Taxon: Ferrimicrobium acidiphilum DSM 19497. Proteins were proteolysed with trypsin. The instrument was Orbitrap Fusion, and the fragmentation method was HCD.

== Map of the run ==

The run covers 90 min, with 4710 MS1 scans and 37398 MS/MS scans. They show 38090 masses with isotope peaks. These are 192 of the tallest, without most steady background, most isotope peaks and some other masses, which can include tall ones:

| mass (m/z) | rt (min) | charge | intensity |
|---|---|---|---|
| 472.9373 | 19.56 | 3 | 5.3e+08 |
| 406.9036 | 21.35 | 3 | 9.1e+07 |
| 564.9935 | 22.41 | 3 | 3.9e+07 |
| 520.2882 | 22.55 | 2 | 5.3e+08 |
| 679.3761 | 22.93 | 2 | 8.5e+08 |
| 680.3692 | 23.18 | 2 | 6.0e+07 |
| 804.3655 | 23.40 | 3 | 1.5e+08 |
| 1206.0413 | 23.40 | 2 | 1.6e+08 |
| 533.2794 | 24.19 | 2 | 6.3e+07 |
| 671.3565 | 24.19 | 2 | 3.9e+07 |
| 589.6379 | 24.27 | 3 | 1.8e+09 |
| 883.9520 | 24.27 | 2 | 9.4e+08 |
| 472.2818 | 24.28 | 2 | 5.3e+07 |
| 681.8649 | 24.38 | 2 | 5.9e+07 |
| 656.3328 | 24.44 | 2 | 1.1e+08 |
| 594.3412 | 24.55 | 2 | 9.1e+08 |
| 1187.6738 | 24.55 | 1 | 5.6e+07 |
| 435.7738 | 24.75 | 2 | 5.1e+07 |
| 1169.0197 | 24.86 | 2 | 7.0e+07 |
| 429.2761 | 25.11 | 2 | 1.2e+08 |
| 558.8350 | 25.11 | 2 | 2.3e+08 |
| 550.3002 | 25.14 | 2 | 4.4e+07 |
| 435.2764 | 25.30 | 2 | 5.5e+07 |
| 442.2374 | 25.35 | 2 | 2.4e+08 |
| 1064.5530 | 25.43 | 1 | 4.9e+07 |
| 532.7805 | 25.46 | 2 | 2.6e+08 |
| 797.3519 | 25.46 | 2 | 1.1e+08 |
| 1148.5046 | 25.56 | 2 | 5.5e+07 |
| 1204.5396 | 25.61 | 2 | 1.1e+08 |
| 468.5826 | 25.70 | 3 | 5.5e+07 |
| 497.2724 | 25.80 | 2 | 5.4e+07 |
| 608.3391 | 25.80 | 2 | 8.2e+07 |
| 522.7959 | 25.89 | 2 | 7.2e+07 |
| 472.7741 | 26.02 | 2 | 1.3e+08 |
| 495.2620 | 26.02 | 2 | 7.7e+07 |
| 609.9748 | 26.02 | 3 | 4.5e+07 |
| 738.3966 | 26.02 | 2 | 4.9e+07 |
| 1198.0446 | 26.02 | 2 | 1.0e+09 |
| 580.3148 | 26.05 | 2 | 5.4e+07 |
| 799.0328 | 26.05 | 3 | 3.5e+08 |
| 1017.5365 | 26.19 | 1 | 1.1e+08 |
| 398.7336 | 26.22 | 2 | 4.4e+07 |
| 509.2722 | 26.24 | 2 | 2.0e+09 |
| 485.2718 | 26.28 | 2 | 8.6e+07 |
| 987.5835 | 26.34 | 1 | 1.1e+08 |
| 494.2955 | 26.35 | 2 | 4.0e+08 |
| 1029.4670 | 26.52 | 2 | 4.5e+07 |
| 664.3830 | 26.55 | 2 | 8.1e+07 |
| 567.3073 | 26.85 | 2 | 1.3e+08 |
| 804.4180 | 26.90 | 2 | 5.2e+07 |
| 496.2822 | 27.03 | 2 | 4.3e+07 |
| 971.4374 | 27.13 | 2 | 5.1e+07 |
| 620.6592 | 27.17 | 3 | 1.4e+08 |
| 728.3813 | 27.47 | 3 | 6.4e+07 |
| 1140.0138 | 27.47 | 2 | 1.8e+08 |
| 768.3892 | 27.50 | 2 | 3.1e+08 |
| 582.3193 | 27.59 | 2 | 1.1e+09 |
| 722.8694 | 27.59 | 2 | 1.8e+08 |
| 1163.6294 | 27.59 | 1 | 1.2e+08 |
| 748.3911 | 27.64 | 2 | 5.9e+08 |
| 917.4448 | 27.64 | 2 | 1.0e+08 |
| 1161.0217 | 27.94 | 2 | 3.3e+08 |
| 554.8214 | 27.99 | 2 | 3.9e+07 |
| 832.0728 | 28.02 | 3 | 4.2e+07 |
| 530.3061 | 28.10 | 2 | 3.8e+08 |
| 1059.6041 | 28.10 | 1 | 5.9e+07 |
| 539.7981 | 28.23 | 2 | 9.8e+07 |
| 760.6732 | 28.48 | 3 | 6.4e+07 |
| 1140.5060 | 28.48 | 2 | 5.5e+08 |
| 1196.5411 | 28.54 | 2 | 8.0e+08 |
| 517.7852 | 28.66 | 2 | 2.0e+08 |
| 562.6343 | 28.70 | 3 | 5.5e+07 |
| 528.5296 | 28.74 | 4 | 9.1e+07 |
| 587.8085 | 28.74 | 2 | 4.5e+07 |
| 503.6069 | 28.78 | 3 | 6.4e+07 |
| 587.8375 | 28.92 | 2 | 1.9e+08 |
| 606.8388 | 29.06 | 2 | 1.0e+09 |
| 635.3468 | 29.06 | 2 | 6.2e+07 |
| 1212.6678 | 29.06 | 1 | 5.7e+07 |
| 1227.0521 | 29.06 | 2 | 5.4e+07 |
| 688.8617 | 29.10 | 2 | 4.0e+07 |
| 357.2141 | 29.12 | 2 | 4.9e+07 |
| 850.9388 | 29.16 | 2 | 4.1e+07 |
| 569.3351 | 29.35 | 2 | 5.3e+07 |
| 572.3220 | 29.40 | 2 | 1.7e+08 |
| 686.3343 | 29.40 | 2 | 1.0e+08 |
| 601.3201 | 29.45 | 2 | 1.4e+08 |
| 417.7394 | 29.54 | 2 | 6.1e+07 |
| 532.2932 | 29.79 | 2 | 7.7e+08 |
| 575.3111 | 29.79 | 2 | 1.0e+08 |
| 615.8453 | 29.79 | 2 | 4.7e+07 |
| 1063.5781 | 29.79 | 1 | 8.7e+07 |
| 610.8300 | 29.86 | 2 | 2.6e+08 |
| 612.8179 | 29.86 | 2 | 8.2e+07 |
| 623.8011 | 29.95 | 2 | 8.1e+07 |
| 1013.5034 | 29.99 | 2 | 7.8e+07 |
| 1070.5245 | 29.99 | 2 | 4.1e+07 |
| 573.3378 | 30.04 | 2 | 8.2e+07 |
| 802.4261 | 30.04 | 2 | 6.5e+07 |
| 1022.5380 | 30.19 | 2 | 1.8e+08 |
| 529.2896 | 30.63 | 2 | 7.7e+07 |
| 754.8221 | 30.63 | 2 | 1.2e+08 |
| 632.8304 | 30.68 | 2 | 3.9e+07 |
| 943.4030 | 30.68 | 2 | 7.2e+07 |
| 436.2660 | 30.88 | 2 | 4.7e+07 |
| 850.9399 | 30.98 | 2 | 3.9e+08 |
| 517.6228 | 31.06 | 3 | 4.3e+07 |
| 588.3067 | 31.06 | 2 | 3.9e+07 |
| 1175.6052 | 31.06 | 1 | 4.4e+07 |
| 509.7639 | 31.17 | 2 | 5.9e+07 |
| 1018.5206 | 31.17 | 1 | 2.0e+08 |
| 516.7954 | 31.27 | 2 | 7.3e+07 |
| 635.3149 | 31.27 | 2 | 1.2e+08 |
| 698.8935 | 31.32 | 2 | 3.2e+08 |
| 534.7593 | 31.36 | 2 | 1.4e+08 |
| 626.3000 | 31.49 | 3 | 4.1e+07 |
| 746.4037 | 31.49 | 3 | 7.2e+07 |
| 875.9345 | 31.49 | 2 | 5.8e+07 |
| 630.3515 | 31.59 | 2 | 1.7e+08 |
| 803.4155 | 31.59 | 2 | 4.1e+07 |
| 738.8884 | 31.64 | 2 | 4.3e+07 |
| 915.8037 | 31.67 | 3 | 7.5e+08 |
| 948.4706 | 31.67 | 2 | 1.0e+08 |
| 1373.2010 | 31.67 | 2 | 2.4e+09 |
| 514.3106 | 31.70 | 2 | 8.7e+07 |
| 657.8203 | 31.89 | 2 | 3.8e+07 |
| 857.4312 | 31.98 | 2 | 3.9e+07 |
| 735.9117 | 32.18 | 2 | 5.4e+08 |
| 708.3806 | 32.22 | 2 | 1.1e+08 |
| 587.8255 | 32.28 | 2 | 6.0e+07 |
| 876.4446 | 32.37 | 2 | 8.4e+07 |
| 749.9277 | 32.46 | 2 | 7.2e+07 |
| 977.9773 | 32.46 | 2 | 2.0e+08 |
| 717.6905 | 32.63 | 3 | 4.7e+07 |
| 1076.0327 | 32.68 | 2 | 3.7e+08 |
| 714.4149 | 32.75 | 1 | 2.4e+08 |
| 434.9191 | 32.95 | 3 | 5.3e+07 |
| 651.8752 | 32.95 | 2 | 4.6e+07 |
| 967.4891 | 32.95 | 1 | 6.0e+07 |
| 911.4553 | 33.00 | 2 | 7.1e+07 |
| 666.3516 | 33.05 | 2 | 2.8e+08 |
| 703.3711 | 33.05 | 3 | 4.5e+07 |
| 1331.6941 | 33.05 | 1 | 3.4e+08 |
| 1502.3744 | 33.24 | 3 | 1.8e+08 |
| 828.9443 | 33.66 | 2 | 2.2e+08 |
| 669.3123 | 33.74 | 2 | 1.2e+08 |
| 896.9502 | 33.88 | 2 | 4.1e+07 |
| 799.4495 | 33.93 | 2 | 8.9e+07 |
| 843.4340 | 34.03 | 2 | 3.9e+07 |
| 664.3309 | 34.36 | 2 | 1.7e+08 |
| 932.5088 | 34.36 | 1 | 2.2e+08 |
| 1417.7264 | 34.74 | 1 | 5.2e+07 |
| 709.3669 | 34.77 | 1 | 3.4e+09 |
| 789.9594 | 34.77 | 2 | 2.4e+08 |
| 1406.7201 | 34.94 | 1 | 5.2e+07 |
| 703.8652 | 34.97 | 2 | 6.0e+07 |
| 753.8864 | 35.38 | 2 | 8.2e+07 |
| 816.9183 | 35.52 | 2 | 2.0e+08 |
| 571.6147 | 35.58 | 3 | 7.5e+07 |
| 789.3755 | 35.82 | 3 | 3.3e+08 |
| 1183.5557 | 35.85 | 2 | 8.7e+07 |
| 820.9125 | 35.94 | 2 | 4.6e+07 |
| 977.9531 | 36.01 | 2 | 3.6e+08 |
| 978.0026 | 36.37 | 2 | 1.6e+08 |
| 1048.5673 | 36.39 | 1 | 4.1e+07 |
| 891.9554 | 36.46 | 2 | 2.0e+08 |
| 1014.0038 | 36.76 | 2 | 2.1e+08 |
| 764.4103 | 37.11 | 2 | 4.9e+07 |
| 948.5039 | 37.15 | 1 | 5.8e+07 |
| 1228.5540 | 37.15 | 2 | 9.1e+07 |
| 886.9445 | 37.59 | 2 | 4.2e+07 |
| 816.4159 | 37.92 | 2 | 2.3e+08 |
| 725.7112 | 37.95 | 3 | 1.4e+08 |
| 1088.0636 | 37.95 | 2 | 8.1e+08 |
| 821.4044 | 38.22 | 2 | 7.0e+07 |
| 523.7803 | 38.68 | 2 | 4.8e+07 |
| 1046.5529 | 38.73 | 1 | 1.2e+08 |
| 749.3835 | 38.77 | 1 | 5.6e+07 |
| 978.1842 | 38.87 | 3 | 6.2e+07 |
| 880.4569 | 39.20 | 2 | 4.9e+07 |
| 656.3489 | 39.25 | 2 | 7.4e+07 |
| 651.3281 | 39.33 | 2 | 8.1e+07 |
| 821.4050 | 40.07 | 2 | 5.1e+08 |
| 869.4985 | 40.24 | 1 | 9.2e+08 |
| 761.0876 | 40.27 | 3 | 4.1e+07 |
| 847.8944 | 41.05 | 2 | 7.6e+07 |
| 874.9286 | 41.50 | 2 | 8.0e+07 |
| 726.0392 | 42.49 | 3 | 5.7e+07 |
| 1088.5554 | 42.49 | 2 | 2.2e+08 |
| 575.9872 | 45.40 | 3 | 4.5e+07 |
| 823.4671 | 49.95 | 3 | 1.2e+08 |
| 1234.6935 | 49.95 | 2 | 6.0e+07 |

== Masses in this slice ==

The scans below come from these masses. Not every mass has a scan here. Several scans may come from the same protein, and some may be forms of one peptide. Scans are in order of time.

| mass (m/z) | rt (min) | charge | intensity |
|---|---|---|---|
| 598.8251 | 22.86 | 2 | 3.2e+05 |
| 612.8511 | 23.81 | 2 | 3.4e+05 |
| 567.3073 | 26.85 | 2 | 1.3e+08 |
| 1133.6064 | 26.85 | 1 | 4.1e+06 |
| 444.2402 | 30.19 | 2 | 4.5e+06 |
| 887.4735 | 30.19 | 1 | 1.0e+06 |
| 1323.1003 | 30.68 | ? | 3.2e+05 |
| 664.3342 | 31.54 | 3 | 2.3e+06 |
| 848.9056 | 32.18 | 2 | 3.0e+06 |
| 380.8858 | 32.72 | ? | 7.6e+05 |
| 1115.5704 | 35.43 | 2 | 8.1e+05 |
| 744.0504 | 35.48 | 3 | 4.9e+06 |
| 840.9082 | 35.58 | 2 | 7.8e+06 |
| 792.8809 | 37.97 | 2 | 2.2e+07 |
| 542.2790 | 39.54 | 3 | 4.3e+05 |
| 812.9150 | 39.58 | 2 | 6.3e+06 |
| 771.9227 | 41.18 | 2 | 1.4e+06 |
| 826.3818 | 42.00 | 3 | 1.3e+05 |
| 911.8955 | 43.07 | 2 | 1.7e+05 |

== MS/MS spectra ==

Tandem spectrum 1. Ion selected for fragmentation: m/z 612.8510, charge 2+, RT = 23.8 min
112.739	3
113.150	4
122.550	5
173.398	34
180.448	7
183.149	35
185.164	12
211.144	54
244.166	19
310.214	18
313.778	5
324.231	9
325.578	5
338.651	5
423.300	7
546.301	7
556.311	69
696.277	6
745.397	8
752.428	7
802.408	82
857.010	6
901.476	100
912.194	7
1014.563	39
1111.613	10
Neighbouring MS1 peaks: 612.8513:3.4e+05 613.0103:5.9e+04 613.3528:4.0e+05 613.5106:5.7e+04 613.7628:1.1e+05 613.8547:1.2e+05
Proposed peptide: IPIVGANSTQPK (99%)
Protein: non-specific serine/threonine protein kinase (pknB1, A0A0D8FTE6)
Fragment assignments: a2 = 183.149, b2 = 211.144, y2 = 244.166, int(PIV) = 310.214, b3 = 324.231, b4 = 423.300, y11^2 = 556.311, b8 = 752.428, y8 = 802.408, y9 = 901.476, y10 = 1014.563, y11 = 1111.613

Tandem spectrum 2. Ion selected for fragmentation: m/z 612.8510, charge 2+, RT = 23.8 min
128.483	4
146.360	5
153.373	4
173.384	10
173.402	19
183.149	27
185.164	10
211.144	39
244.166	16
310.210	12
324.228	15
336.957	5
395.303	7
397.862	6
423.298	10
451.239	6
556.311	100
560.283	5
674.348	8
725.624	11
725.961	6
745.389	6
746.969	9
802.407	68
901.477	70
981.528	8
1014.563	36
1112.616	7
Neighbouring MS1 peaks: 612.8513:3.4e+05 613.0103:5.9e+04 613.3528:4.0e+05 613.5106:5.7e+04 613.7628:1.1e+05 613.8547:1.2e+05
Same precursor as scan 1 and at about the same time. Shared peaks include scan 1's b2, b3, b4, y2, y8, y9, y10 and y11^2.
Proposed peptide: IPIVGANSTQPK (99%)
Protein: non-specific serine/threonine protein kinase (pknB1, A0A0D8FTE6)
Fragment assignments: a2 = 183.149, b2 = 211.144, y2 = 244.166, b3 = 324.228, a4 = 395.303, b4 = 423.298, y9^2 = 451.239, y11^2 = 556.311, y6 = 674.348, y7 = 745.389, y8 = 802.407, y9 = 901.477, b10 = 981.528, y10 = 1014.563

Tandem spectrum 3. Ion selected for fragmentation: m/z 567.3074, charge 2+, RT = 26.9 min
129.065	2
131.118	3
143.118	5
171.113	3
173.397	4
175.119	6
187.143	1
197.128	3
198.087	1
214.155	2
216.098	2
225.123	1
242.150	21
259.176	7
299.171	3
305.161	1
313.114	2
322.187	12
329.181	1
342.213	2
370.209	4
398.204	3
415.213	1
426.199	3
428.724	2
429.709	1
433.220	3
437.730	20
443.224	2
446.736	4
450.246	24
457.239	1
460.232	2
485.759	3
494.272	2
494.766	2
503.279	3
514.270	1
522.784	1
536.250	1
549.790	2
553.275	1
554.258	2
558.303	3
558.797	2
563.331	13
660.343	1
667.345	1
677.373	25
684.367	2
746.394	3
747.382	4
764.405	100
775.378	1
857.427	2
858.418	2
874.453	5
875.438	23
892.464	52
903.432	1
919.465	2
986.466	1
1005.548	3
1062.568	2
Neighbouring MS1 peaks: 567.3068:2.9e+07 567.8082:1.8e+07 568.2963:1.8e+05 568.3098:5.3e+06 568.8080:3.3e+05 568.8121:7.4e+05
Proposed peptide: AGLQSNIQFR (99%)
Protein: non-specific serine/threonine protein kinase (pknB1, A0A0D8FTE6)
Fragment assignments: b2 = 129.065, int(GL-28) = 143.118, int(GL) = 171.113, y1 = 175.119, int(QS-18) = 198.087, a3 = 214.155, int(QS) = 216.098, b3 = 242.150, int(GLQ) = 299.171, y2-17 = 305.161, y2 = 322.187, int(LQS) = 329.181, a4 = 342.213, b4 = 370.209, y3-17 = 433.220, y7-18^2 = 437.730, int(LQSN) = 443.224, y7^2 = 446.736, y3 = 450.246, b5 = 457.239, y8-18^2 = 494.272, y8-17^2 = 494.766, y8^2 = 503.279, y9-18^2 = 522.784, b6-18 = 553.275, b6-17 = 554.258, prec-18^2 = 558.303, prec-17^2 = 558.797, y4 = 563.331, y5-17 = 660.343, b7-17 = 667.345, y5 = 677.373, b7 = 684.367, y6-18 = 746.394, y6-17 = 747.382, y6 = 764.405, y7-18 = 874.453, y7-17 = 875.438, y7 = 892.464, y8 = 1005.548, y9 = 1062.568

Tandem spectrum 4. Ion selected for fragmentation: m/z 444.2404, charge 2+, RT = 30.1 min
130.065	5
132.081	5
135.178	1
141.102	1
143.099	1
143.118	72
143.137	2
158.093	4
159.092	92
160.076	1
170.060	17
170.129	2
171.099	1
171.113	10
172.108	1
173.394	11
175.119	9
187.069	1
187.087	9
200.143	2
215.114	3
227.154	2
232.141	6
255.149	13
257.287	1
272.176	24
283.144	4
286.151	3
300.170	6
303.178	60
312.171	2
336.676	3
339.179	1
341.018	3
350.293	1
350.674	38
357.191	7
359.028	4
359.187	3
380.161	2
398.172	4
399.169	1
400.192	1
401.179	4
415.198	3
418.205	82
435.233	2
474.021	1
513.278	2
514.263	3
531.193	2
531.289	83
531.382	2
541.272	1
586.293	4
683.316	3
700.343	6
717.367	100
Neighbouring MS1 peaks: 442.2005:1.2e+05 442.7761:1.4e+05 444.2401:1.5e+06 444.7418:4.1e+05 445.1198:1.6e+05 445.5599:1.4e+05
Proposed peptide: GIWLDAGR (99%)
Protein: Carbohydrate acetyl esterase/feruloyl esterase (axe1-6A, A0A0D8FSW6)
Fragment assignments: a2 = 143.118, y1-17 = 158.093, Imm-W = 159.092, b2 = 171.113, y1 = 175.119, int(DA) = 187.069, y2-17 = 215.114, y2 = 232.141, int(IW-28) = 272.176, y3-17 = 286.151, int(IW) = 300.170, y3 = 303.178, b3-18 = 339.179, y6-17^2 = 350.674, b3 = 357.191, y6^2 = 359.187, y4-18 = 400.192, y4-17 = 401.179, int(WLD) = 415.198, y4 = 418.205, prec-18^2 = 435.233, y5-18 = 513.278, y5-17 = 514.263, y5 = 531.289, y6-17 = 700.343, y6 = 717.367

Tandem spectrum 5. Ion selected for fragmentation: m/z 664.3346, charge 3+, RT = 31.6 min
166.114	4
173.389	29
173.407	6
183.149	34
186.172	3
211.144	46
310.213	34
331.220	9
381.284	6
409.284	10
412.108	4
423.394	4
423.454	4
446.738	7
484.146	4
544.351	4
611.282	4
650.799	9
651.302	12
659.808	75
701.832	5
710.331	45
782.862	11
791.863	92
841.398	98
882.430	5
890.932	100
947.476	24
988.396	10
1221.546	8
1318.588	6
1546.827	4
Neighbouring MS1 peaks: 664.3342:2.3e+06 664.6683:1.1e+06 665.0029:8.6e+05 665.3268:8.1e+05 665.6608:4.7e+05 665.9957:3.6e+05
Proposed peptide: PLVVYTPPGYDDDLDRR (99%)
Protein: Carbohydrate acetyl esterase/feruloyl esterase (axe1-6A, A0A0D8FSW6)
Fragment assignments: y2^2 = 166.114, a2 = 183.149, b2 = 211.144, b3 = 310.213, y2 = 331.220, a4 = 381.284, b4 = 409.284, y10^2 = 611.282, y11-18^2 = 650.799, y11-17^2 = 651.302, y11^2 = 659.808, y12^2 = 710.331, y13-18^2 = 782.862, y13^2 = 791.863, y14^2 = 841.398, y15-17^2 = 882.430, y15^2 = 890.932, y16^2 = 947.476, y10 = 1221.546, y11 = 1318.588

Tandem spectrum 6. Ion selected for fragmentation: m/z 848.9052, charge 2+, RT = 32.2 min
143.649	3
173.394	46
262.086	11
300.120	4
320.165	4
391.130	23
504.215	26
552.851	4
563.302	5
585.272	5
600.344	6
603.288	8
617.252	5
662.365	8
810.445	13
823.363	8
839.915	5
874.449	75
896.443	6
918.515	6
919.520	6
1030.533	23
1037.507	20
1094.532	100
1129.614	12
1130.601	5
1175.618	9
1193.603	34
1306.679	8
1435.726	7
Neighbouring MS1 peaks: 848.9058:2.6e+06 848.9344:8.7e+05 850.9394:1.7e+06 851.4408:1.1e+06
Proposed peptide: TC(cam)ELVGYPDVQM(ox)LR (99%)
Protein: DUF4232 domain-containing protein (FEAC_30090, A0A0D8FQ44)
Fragment assignments: b2 = 262.086, b3 = 391.130, b4 = 504.215, y4 = 563.302, b5-18 = 585.272, b5 = 603.288, y5 = 662.365, y7-64 = 810.445, b7 = 823.363, prec-18^2 = 839.915, y7 = 874.449, y9-64 = 1030.533, y8 = 1037.507, y9 = 1094.532, y10 = 1193.603, y11 = 1306.679, y12 = 1435.726

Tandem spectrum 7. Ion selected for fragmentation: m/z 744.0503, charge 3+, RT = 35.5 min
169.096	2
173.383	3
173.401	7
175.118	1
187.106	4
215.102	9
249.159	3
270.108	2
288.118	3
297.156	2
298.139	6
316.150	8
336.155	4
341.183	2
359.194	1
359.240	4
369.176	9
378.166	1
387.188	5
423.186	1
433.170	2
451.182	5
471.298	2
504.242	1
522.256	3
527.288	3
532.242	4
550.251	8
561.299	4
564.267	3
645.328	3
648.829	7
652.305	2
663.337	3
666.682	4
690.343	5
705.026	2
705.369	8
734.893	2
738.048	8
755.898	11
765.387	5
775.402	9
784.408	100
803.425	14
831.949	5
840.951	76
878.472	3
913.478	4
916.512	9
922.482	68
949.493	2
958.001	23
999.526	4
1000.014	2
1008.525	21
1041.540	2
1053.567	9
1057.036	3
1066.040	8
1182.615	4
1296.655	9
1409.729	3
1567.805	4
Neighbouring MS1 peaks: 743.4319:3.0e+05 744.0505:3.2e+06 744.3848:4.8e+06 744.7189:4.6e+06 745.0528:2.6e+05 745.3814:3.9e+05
Proposed peptide: VDTAYIGTINEHIIESDALR (99%)
Protein: Carbohydrate acetyl esterase/feruloyl esterase (axe1-6A, A0A0D8FSW6)
Fragment assignments: y1 = 175.118, a2 = 187.106, b2 = 215.102, int(DTA-18) = 270.108, int(DTA) = 288.118, b3-18 = 298.139, b3 = 316.150, int(TAY) = 336.155, a4 = 359.194, y3 = 359.240, b4-18 = 369.176, b4 = 387.188, int(DTAY) = 451.182, a5 = 522.256, y9^2 = 527.288, b5-18 = 532.242, b5 = 550.251, y5 = 561.299, b6-18 = 645.328, y11^2 = 648.829, b6 = 663.337, y6 = 690.343, y12^2 = 705.369, prec-18^3 = 738.048, y13^2 = 755.898, y14-18^2 = 775.402, y14^2 = 784.408, y7 = 803.425, y15-18^2 = 831.949, y15^2 = 840.951, y16-18^2 = 913.478, y8 = 916.512, y16^2 = 922.482, y17-17^2 = 949.493, y17^2 = 958.001, y18-18^2 = 999.526, y18-17^2 = 1000.014, y18^2 = 1008.525, y9 = 1053.567, y19-18^2 = 1057.036, y19^2 = 1066.040, y10 = 1182.615, y11 = 1296.655, y12 = 1409.729, y14 = 1567.805

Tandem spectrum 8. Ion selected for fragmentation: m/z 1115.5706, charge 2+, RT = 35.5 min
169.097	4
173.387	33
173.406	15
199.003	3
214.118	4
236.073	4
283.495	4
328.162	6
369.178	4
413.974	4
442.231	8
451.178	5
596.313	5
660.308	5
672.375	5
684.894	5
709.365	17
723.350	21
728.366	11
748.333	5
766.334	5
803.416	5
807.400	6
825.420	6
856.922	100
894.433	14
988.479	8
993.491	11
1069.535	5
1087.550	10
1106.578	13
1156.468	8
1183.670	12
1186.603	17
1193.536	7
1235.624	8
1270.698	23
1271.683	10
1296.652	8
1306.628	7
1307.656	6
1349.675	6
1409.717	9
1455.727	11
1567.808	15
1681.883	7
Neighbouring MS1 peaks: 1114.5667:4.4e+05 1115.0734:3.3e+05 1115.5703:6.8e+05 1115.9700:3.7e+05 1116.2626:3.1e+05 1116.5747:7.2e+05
The same neutral mass as scan 7, in a different charge state and at about the same time. Recurring here: that scan's y7, y11, y12 and y14.
Proposed peptide: VDTAYIGTINEHIIESDALR (60%)
Protein: Carbohydrate acetyl esterase/feruloyl esterase (axe1-6A, A0A0D8FSW6), if the peptide is right
Fragment assignments: b4-18 = 369.178, y7 = 803.416, prec-18^2 = 1106.578, y11 = 1296.652, y12 = 1409.717, y14 = 1567.808

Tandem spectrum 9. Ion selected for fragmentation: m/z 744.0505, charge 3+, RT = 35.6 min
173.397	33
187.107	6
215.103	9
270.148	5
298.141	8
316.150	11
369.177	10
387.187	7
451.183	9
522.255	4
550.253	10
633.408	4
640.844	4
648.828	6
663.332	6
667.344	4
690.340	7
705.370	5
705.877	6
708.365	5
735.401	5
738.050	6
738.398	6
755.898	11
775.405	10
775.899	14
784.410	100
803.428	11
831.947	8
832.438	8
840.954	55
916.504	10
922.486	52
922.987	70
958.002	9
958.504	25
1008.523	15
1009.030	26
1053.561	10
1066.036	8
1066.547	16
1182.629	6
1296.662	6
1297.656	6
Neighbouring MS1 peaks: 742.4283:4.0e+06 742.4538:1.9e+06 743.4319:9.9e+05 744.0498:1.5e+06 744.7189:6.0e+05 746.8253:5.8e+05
The same precursor as scan 7 and at about the same time. Shared peaks include that scan's y12^2, y13^2, y14^2, y15^2, y16^2, y17^2, y18^2 and y19^2.
Proposed peptide: VDTAYIGTINEHIIESDALR (99%)
Protein: Carbohydrate acetyl esterase/feruloyl esterase (axe1-6A, A0A0D8FSW6)
Fragment assignments: a2 = 187.107, b2 = 215.103, b3-18 = 298.141, b3 = 316.150, b4-18 = 369.177, b4 = 387.187, int(DTAY) = 451.183, a5 = 522.255, b5 = 550.253, y11^2 = 648.828, b6 = 663.332, y6 = 690.340, y12^2 = 705.370, y12^2 isotope = 705.877, prec-18^3 = 738.050, y13^2 = 755.898, y14-18^2 = 775.405, y14-17^2 = 775.899, y14^2 = 784.410, y7 = 803.428, y15-18^2 = 831.947, y15-17^2 = 832.438, y15^2 = 840.954, y8 = 916.504, y16^2 = 922.486, y16^2 isotope = 922.987, y17^2 = 958.002, y18^2 = 1008.523, y18^2 isotope = 1009.030, y9 = 1053.561, y19^2 = 1066.036, y19^2 isotope = 1066.547, y10 = 1182.629, y11 = 1296.662, y11 isotope = 1297.656

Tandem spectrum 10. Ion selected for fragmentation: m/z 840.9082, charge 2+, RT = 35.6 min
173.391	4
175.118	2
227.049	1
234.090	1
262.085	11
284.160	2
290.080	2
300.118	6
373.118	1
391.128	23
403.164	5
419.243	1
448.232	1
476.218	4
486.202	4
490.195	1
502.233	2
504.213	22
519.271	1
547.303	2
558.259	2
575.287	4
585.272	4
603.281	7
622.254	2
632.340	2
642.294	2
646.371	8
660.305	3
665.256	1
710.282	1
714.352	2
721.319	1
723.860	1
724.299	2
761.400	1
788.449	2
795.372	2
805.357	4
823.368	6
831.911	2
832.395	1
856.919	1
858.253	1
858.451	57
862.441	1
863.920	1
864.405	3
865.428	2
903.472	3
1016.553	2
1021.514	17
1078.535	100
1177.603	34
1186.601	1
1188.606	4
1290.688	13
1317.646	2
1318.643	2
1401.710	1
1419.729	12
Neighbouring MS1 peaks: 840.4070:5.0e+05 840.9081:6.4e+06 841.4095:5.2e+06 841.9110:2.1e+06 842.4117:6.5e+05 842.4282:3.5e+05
Compared with scan 6, the neutral mass is about 15.99 Da lighter. The peaks in common include scan 6's b2, b3, b4, b5 and b7. Moved by the same mass: that scan's y4 to 547.303, y5 to 646.371, y7 to 858.451, y8 to 1021.514, y9 to 1078.535.
Proposed peptide: TC(cam)ELVGYPDVQMLR (99%)
Protein: DUF4232 domain-containing protein (FEAC_30090, A0A0D8FQ44)
Fragment assignments: y1 = 175.118, a2 = 234.090, b2 = 262.085, int(C(cam)E) = 290.080, b3-18 = 373.118, b3 = 391.128, int(C(cam)EL) = 403.164, y3 = 419.243, a4 = 476.218, b4-18 = 486.202, int(C(cam)ELV) = 502.233, b4 = 504.213, y4 = 547.303, a5 = 575.287, b5-18 = 585.272, b5 = 603.281, b6-18 = 642.294, y5 = 646.371, b6 = 660.305, y6 = 761.400, a7 = 795.372, b7-18 = 805.357, b7 = 823.368, prec-18^2 = 831.911, prec-17^2 = 832.395, y7 = 858.451, y8 = 1021.514, y9 = 1078.535, y10 = 1177.603, y11 = 1290.688, y12-18 = 1401.710, y12 = 1419.729

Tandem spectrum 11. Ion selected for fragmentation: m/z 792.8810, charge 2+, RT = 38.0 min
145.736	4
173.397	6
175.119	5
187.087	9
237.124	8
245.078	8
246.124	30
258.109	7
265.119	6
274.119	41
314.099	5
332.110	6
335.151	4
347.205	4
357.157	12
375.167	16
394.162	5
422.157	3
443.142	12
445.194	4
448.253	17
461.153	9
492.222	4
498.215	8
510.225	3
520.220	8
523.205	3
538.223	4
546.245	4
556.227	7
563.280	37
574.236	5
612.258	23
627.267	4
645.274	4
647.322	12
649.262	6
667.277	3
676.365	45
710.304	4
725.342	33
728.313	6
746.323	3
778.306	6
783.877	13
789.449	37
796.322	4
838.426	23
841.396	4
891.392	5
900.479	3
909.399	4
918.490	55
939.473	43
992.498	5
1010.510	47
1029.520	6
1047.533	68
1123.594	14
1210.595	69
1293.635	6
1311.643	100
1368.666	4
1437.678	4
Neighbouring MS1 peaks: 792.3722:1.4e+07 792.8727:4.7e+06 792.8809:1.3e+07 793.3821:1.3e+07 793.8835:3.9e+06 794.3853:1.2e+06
Proposed peptide: SWTYEELLDTTAR (99%)
Protein: acetate--CoA ligase (acsA1, A0A0D8FU52)
Fragment assignments: y1 = 175.119, int(TY-28) = 237.124, a2 = 246.124, int(TY) = 265.119, b2 = 274.119, y3 = 347.205, b3-18 = 357.157, b3 = 375.167, int(TYE) = 394.162, int(YEE) = 422.157, y4 = 448.253, b4-18 = 520.220, int(TYEE) = 523.205, y5 = 563.280, y11-18^2 = 647.322, b5-18 = 649.262, b5 = 667.277, y6 = 676.365, b6-18 = 778.306, prec-18^2 = 783.877, y7 = 789.449, b6 = 796.322, b7-18 = 891.392, y8-18 = 900.479, b7 = 909.399, y8 = 918.490, y9-18 = 1029.520, y9 = 1047.533, y10 = 1210.595, y11-18 = 1293.635, y11 = 1311.643
Probably co-isolated: ESDELATLLNYC(cam)R, charge 2, m/z 792.37; its peaks: b3 = 332.110, y2 = 335.151, b4 = 461.153, y3 = 498.215, b5 = 574.236, y4 = 612.258, b6 = 645.274, y5 = 725.342, b7 = 746.323, y6 = 838.426, y7 = 939.473, y8 = 1010.510, y9 = 1123.594

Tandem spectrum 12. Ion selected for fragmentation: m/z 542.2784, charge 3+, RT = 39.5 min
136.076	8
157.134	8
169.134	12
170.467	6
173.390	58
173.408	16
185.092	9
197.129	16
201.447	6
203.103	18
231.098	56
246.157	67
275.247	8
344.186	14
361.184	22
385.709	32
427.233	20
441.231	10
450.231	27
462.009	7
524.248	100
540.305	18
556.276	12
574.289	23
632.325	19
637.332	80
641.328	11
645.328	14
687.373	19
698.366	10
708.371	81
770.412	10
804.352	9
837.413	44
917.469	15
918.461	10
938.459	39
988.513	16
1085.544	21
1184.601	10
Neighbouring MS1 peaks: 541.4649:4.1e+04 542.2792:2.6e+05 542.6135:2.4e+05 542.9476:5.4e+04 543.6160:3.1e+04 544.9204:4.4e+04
Proposed peptide: TEIPVFTEALYDAR (99%)
Protein: Heavy metal-binding domain-containing protein (FEAC_28580, A0A0D8FQK1)
Fragment assignments: Imm-Y = 136.076, int(PV-28) = 169.134, int(PV) = 197.129, a2 = 203.103, b2 = 231.098, y2 = 246.157, b3 = 344.186, y3 = 361.184, b4 = 441.231, y4 = 524.248, b5 = 540.305, int(PVFTE) = 574.289, y11-18^2 = 632.325, y5 = 637.332, y11^2 = 641.328, int(PVFTEA) = 645.328, b6 = 687.373, y6 = 708.371, b7-18 = 770.412, y7 = 837.413, b8 = 917.469, y8 = 938.459, b9 = 988.513, y10 = 1184.601

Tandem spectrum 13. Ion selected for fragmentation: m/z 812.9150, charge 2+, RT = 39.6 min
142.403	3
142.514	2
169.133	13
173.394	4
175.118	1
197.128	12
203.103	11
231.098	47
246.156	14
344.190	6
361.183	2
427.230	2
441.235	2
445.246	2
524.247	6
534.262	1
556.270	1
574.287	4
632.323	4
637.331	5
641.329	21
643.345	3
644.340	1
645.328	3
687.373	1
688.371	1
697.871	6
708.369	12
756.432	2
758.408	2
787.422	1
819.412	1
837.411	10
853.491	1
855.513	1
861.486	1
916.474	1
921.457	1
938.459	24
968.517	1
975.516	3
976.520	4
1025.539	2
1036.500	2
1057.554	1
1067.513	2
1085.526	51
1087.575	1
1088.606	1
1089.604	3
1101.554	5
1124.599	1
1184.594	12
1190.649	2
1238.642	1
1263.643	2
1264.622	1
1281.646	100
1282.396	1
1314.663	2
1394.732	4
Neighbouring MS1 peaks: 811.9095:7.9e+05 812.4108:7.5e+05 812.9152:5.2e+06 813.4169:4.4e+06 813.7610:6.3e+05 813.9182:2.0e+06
Same neutral mass as scan 12, in a different charge state and at about the same time. Shared peaks include that scan's y3, y4, y5, y6, y7, y8, y10 and y11^2.
Proposed peptide: TEIPVFTEALYDAR (99%)
Protein: Heavy metal-binding domain-containing protein (FEAC_28580, A0A0D8FQK1)
Fragment assignments: int(PV-28) = 169.133, y1 = 175.118, int(PV) = 197.128, a2 = 203.103, b2 = 231.098, y2 = 246.156, y3 = 361.183, b4 = 441.235, int(PVFT) = 445.246, y4 = 524.247, y9-18^2 = 534.262, int(PVFTE) = 574.287, y11-18^2 = 632.323, y5 = 637.331, y11^2 = 641.329, int(PVFTEA) = 645.328, b6 = 687.373, y12^2 = 697.871, y6 = 708.369, y7 = 837.411, y8 = 938.459, y9-18 = 1067.513, y9 = 1085.526, y10 = 1184.594, y11-18 = 1263.643, y11 = 1281.646, y12 = 1394.732

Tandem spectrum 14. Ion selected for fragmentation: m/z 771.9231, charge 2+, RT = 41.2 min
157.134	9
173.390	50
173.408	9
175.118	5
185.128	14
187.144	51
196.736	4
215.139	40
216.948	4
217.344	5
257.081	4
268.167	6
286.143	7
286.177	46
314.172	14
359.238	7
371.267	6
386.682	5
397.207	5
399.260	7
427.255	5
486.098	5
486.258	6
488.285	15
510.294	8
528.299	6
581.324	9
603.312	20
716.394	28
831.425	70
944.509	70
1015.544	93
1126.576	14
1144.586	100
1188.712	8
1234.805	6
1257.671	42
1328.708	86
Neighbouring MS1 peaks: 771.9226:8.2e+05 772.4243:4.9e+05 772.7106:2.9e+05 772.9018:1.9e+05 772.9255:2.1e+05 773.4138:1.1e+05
Proposed peptide: TIALEALDLDEALR (99%)
Protein: Antitoxin VapB11 (FEAC_17450, A0A0D8FTB3)
Fragment assignments: int(IA-28) = 157.134, y1 = 175.118, int(IA) = 185.128, a2 = 187.144, b2 = 215.139, b3-18 = 268.167, b3 = 286.177, int(ALE) = 314.172, y3 = 359.238, a4 = 371.267, b4 = 399.260, int(IALE) = 427.255, y4 = 488.285, b5-18 = 510.294, b5 = 528.299, b6-18 = 581.324, y5 = 603.312, y6 = 716.394, y7 = 831.425, y8 = 944.509, y9 = 1015.544, y10-18 = 1126.576, y10 = 1144.586, y11 = 1257.671, y12 = 1328.708

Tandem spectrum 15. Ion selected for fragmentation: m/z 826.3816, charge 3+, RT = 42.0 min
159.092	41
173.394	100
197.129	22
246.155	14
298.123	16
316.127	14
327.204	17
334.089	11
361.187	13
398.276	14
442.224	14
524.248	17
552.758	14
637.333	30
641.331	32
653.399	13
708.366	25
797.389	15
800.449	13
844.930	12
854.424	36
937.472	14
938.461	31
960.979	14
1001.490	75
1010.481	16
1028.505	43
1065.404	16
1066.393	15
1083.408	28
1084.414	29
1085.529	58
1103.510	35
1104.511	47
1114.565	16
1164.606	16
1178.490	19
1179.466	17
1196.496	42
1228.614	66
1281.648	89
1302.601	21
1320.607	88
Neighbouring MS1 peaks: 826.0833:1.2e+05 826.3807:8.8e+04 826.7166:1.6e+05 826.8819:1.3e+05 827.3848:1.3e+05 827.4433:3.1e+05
Proposed peptide: SM(ox)GNFGQN(deam)TEIPVFTEALYDAR (45%); alternatively SM(ox)GN(deam)FGQNTEIPVFTEALYDAR (35%); alternatively SM(ox)GNFGQ(deam)NTEIPVFTEALYDAR (10%)
Protein: Heavy metal-binding domain-containing protein (FEAC_28580, A0A0D8FQK1)
Fragment assignments (top candidate): y2 = 246.155, y3 = 361.187, y4 = 524.248, y5 = 637.333, y11^2 = 641.331, y6 = 708.366, y8 = 938.461, b10-18 = 1065.404, b10 = 1083.408, b10 isotope = 1084.414, y9 = 1085.529, b11-18 = 1178.490, b11-17 = 1179.466, b11 = 1196.496, y11 = 1281.648

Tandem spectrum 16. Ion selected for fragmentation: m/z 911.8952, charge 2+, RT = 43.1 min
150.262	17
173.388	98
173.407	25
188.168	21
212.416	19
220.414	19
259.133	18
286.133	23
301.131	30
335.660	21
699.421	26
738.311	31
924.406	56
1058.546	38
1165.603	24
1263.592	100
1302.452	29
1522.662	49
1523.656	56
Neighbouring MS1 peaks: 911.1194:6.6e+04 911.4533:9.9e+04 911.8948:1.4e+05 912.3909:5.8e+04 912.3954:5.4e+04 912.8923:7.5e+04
Proposed peptide: NWDGSPEIWWN(deam)DFR (85%)
Protein: Carbohydrate acetyl esterase/feruloyl esterase (axe1-6A, A0A0D8FSW6)
Fragment assignments: b2 = 301.131, y5 = 738.311, y6 = 924.406, y9 = 1263.592, y12 = 1522.662, y12 isotope = 1523.656

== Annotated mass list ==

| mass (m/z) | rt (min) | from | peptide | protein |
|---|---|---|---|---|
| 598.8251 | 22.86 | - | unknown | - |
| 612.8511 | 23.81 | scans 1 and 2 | IPIVGANSTQPK | pknB1 |
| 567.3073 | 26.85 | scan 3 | AGLQSNIQFR | pknB1 |
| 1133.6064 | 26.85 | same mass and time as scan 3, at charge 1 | AGLQSNIQFR | pknB1 |
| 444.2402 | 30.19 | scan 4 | GIWLDAGR | axe1-6A |
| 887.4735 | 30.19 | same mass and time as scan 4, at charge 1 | GIWLDAGR | axe1-6A |
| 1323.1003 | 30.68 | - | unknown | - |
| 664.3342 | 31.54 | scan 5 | PLVVYTPPGYDDDLDRR | axe1-6A |
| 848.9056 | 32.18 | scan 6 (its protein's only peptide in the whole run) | TC(cam)ELVGYPDVQM(ox)LR | DUF4232 domain-containing protein (A0A0D8FQ44) (rests on one peptide) |
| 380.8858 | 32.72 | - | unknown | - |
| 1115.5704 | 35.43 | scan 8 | VDTAYIGTINEHIIESDALR (uncertain) | axe1-6A, if the peptide is right |
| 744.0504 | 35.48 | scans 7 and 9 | VDTAYIGTINEHIIESDALR | axe1-6A |
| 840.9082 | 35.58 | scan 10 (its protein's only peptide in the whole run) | TC(cam)ELVGYPDVQMLR | DUF4232 domain-containing protein (A0A0D8FQ44) (rests on one peptide) |
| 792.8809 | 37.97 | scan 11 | SWTYEELLDTTAR | acsA1 |
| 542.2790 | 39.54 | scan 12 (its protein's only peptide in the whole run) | TEIPVFTEALYDAR | Heavy metal-binding domain-containing protein (A0A0D8FQK1) (rests on one peptide) |
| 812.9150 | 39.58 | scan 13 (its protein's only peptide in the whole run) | TEIPVFTEALYDAR | Heavy metal-binding domain-containing protein (A0A0D8FQK1) (rests on one peptide) |
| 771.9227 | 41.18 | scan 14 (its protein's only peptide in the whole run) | TIALEALDLDEALR | Antitoxin VapB11 (A0A0D8FTB3) (rests on one peptide) |
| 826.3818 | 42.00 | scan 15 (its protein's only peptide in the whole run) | SM(ox)GNFGQN(deam)TEIPVFTEALYDAR (uncertain) | Heavy metal-binding domain-containing protein (A0A0D8FQK1) (rests on one peptide) |
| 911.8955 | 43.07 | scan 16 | NWDGSPEIWWN(deam)DFR | axe1-6A |

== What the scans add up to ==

- Scans 1, 2 and 3: 2 peptides of non-specific serine/threonine protein kinase (pknB1, A0A0D8FTE6). These scans cover residues 319-330 and 393-402 of its 660 residues.
- Scans 4, 5, 7, 9 and 16: 4 peptides of Carbohydrate acetyl esterase/feruloyl esterase (axe1-6A, A0A0D8FSW6). These scans cover residues 8-27, 38-54, 199-212 and 283-290 of its 344 residues. Scan 8 may belong here too.
- Scans 12, 13 and 15: 2 peptides of Heavy metal-binding domain-containing protein (FEAC_28580, A0A0D8FQK1). These scans cover residues 188-209 of its 275 residues.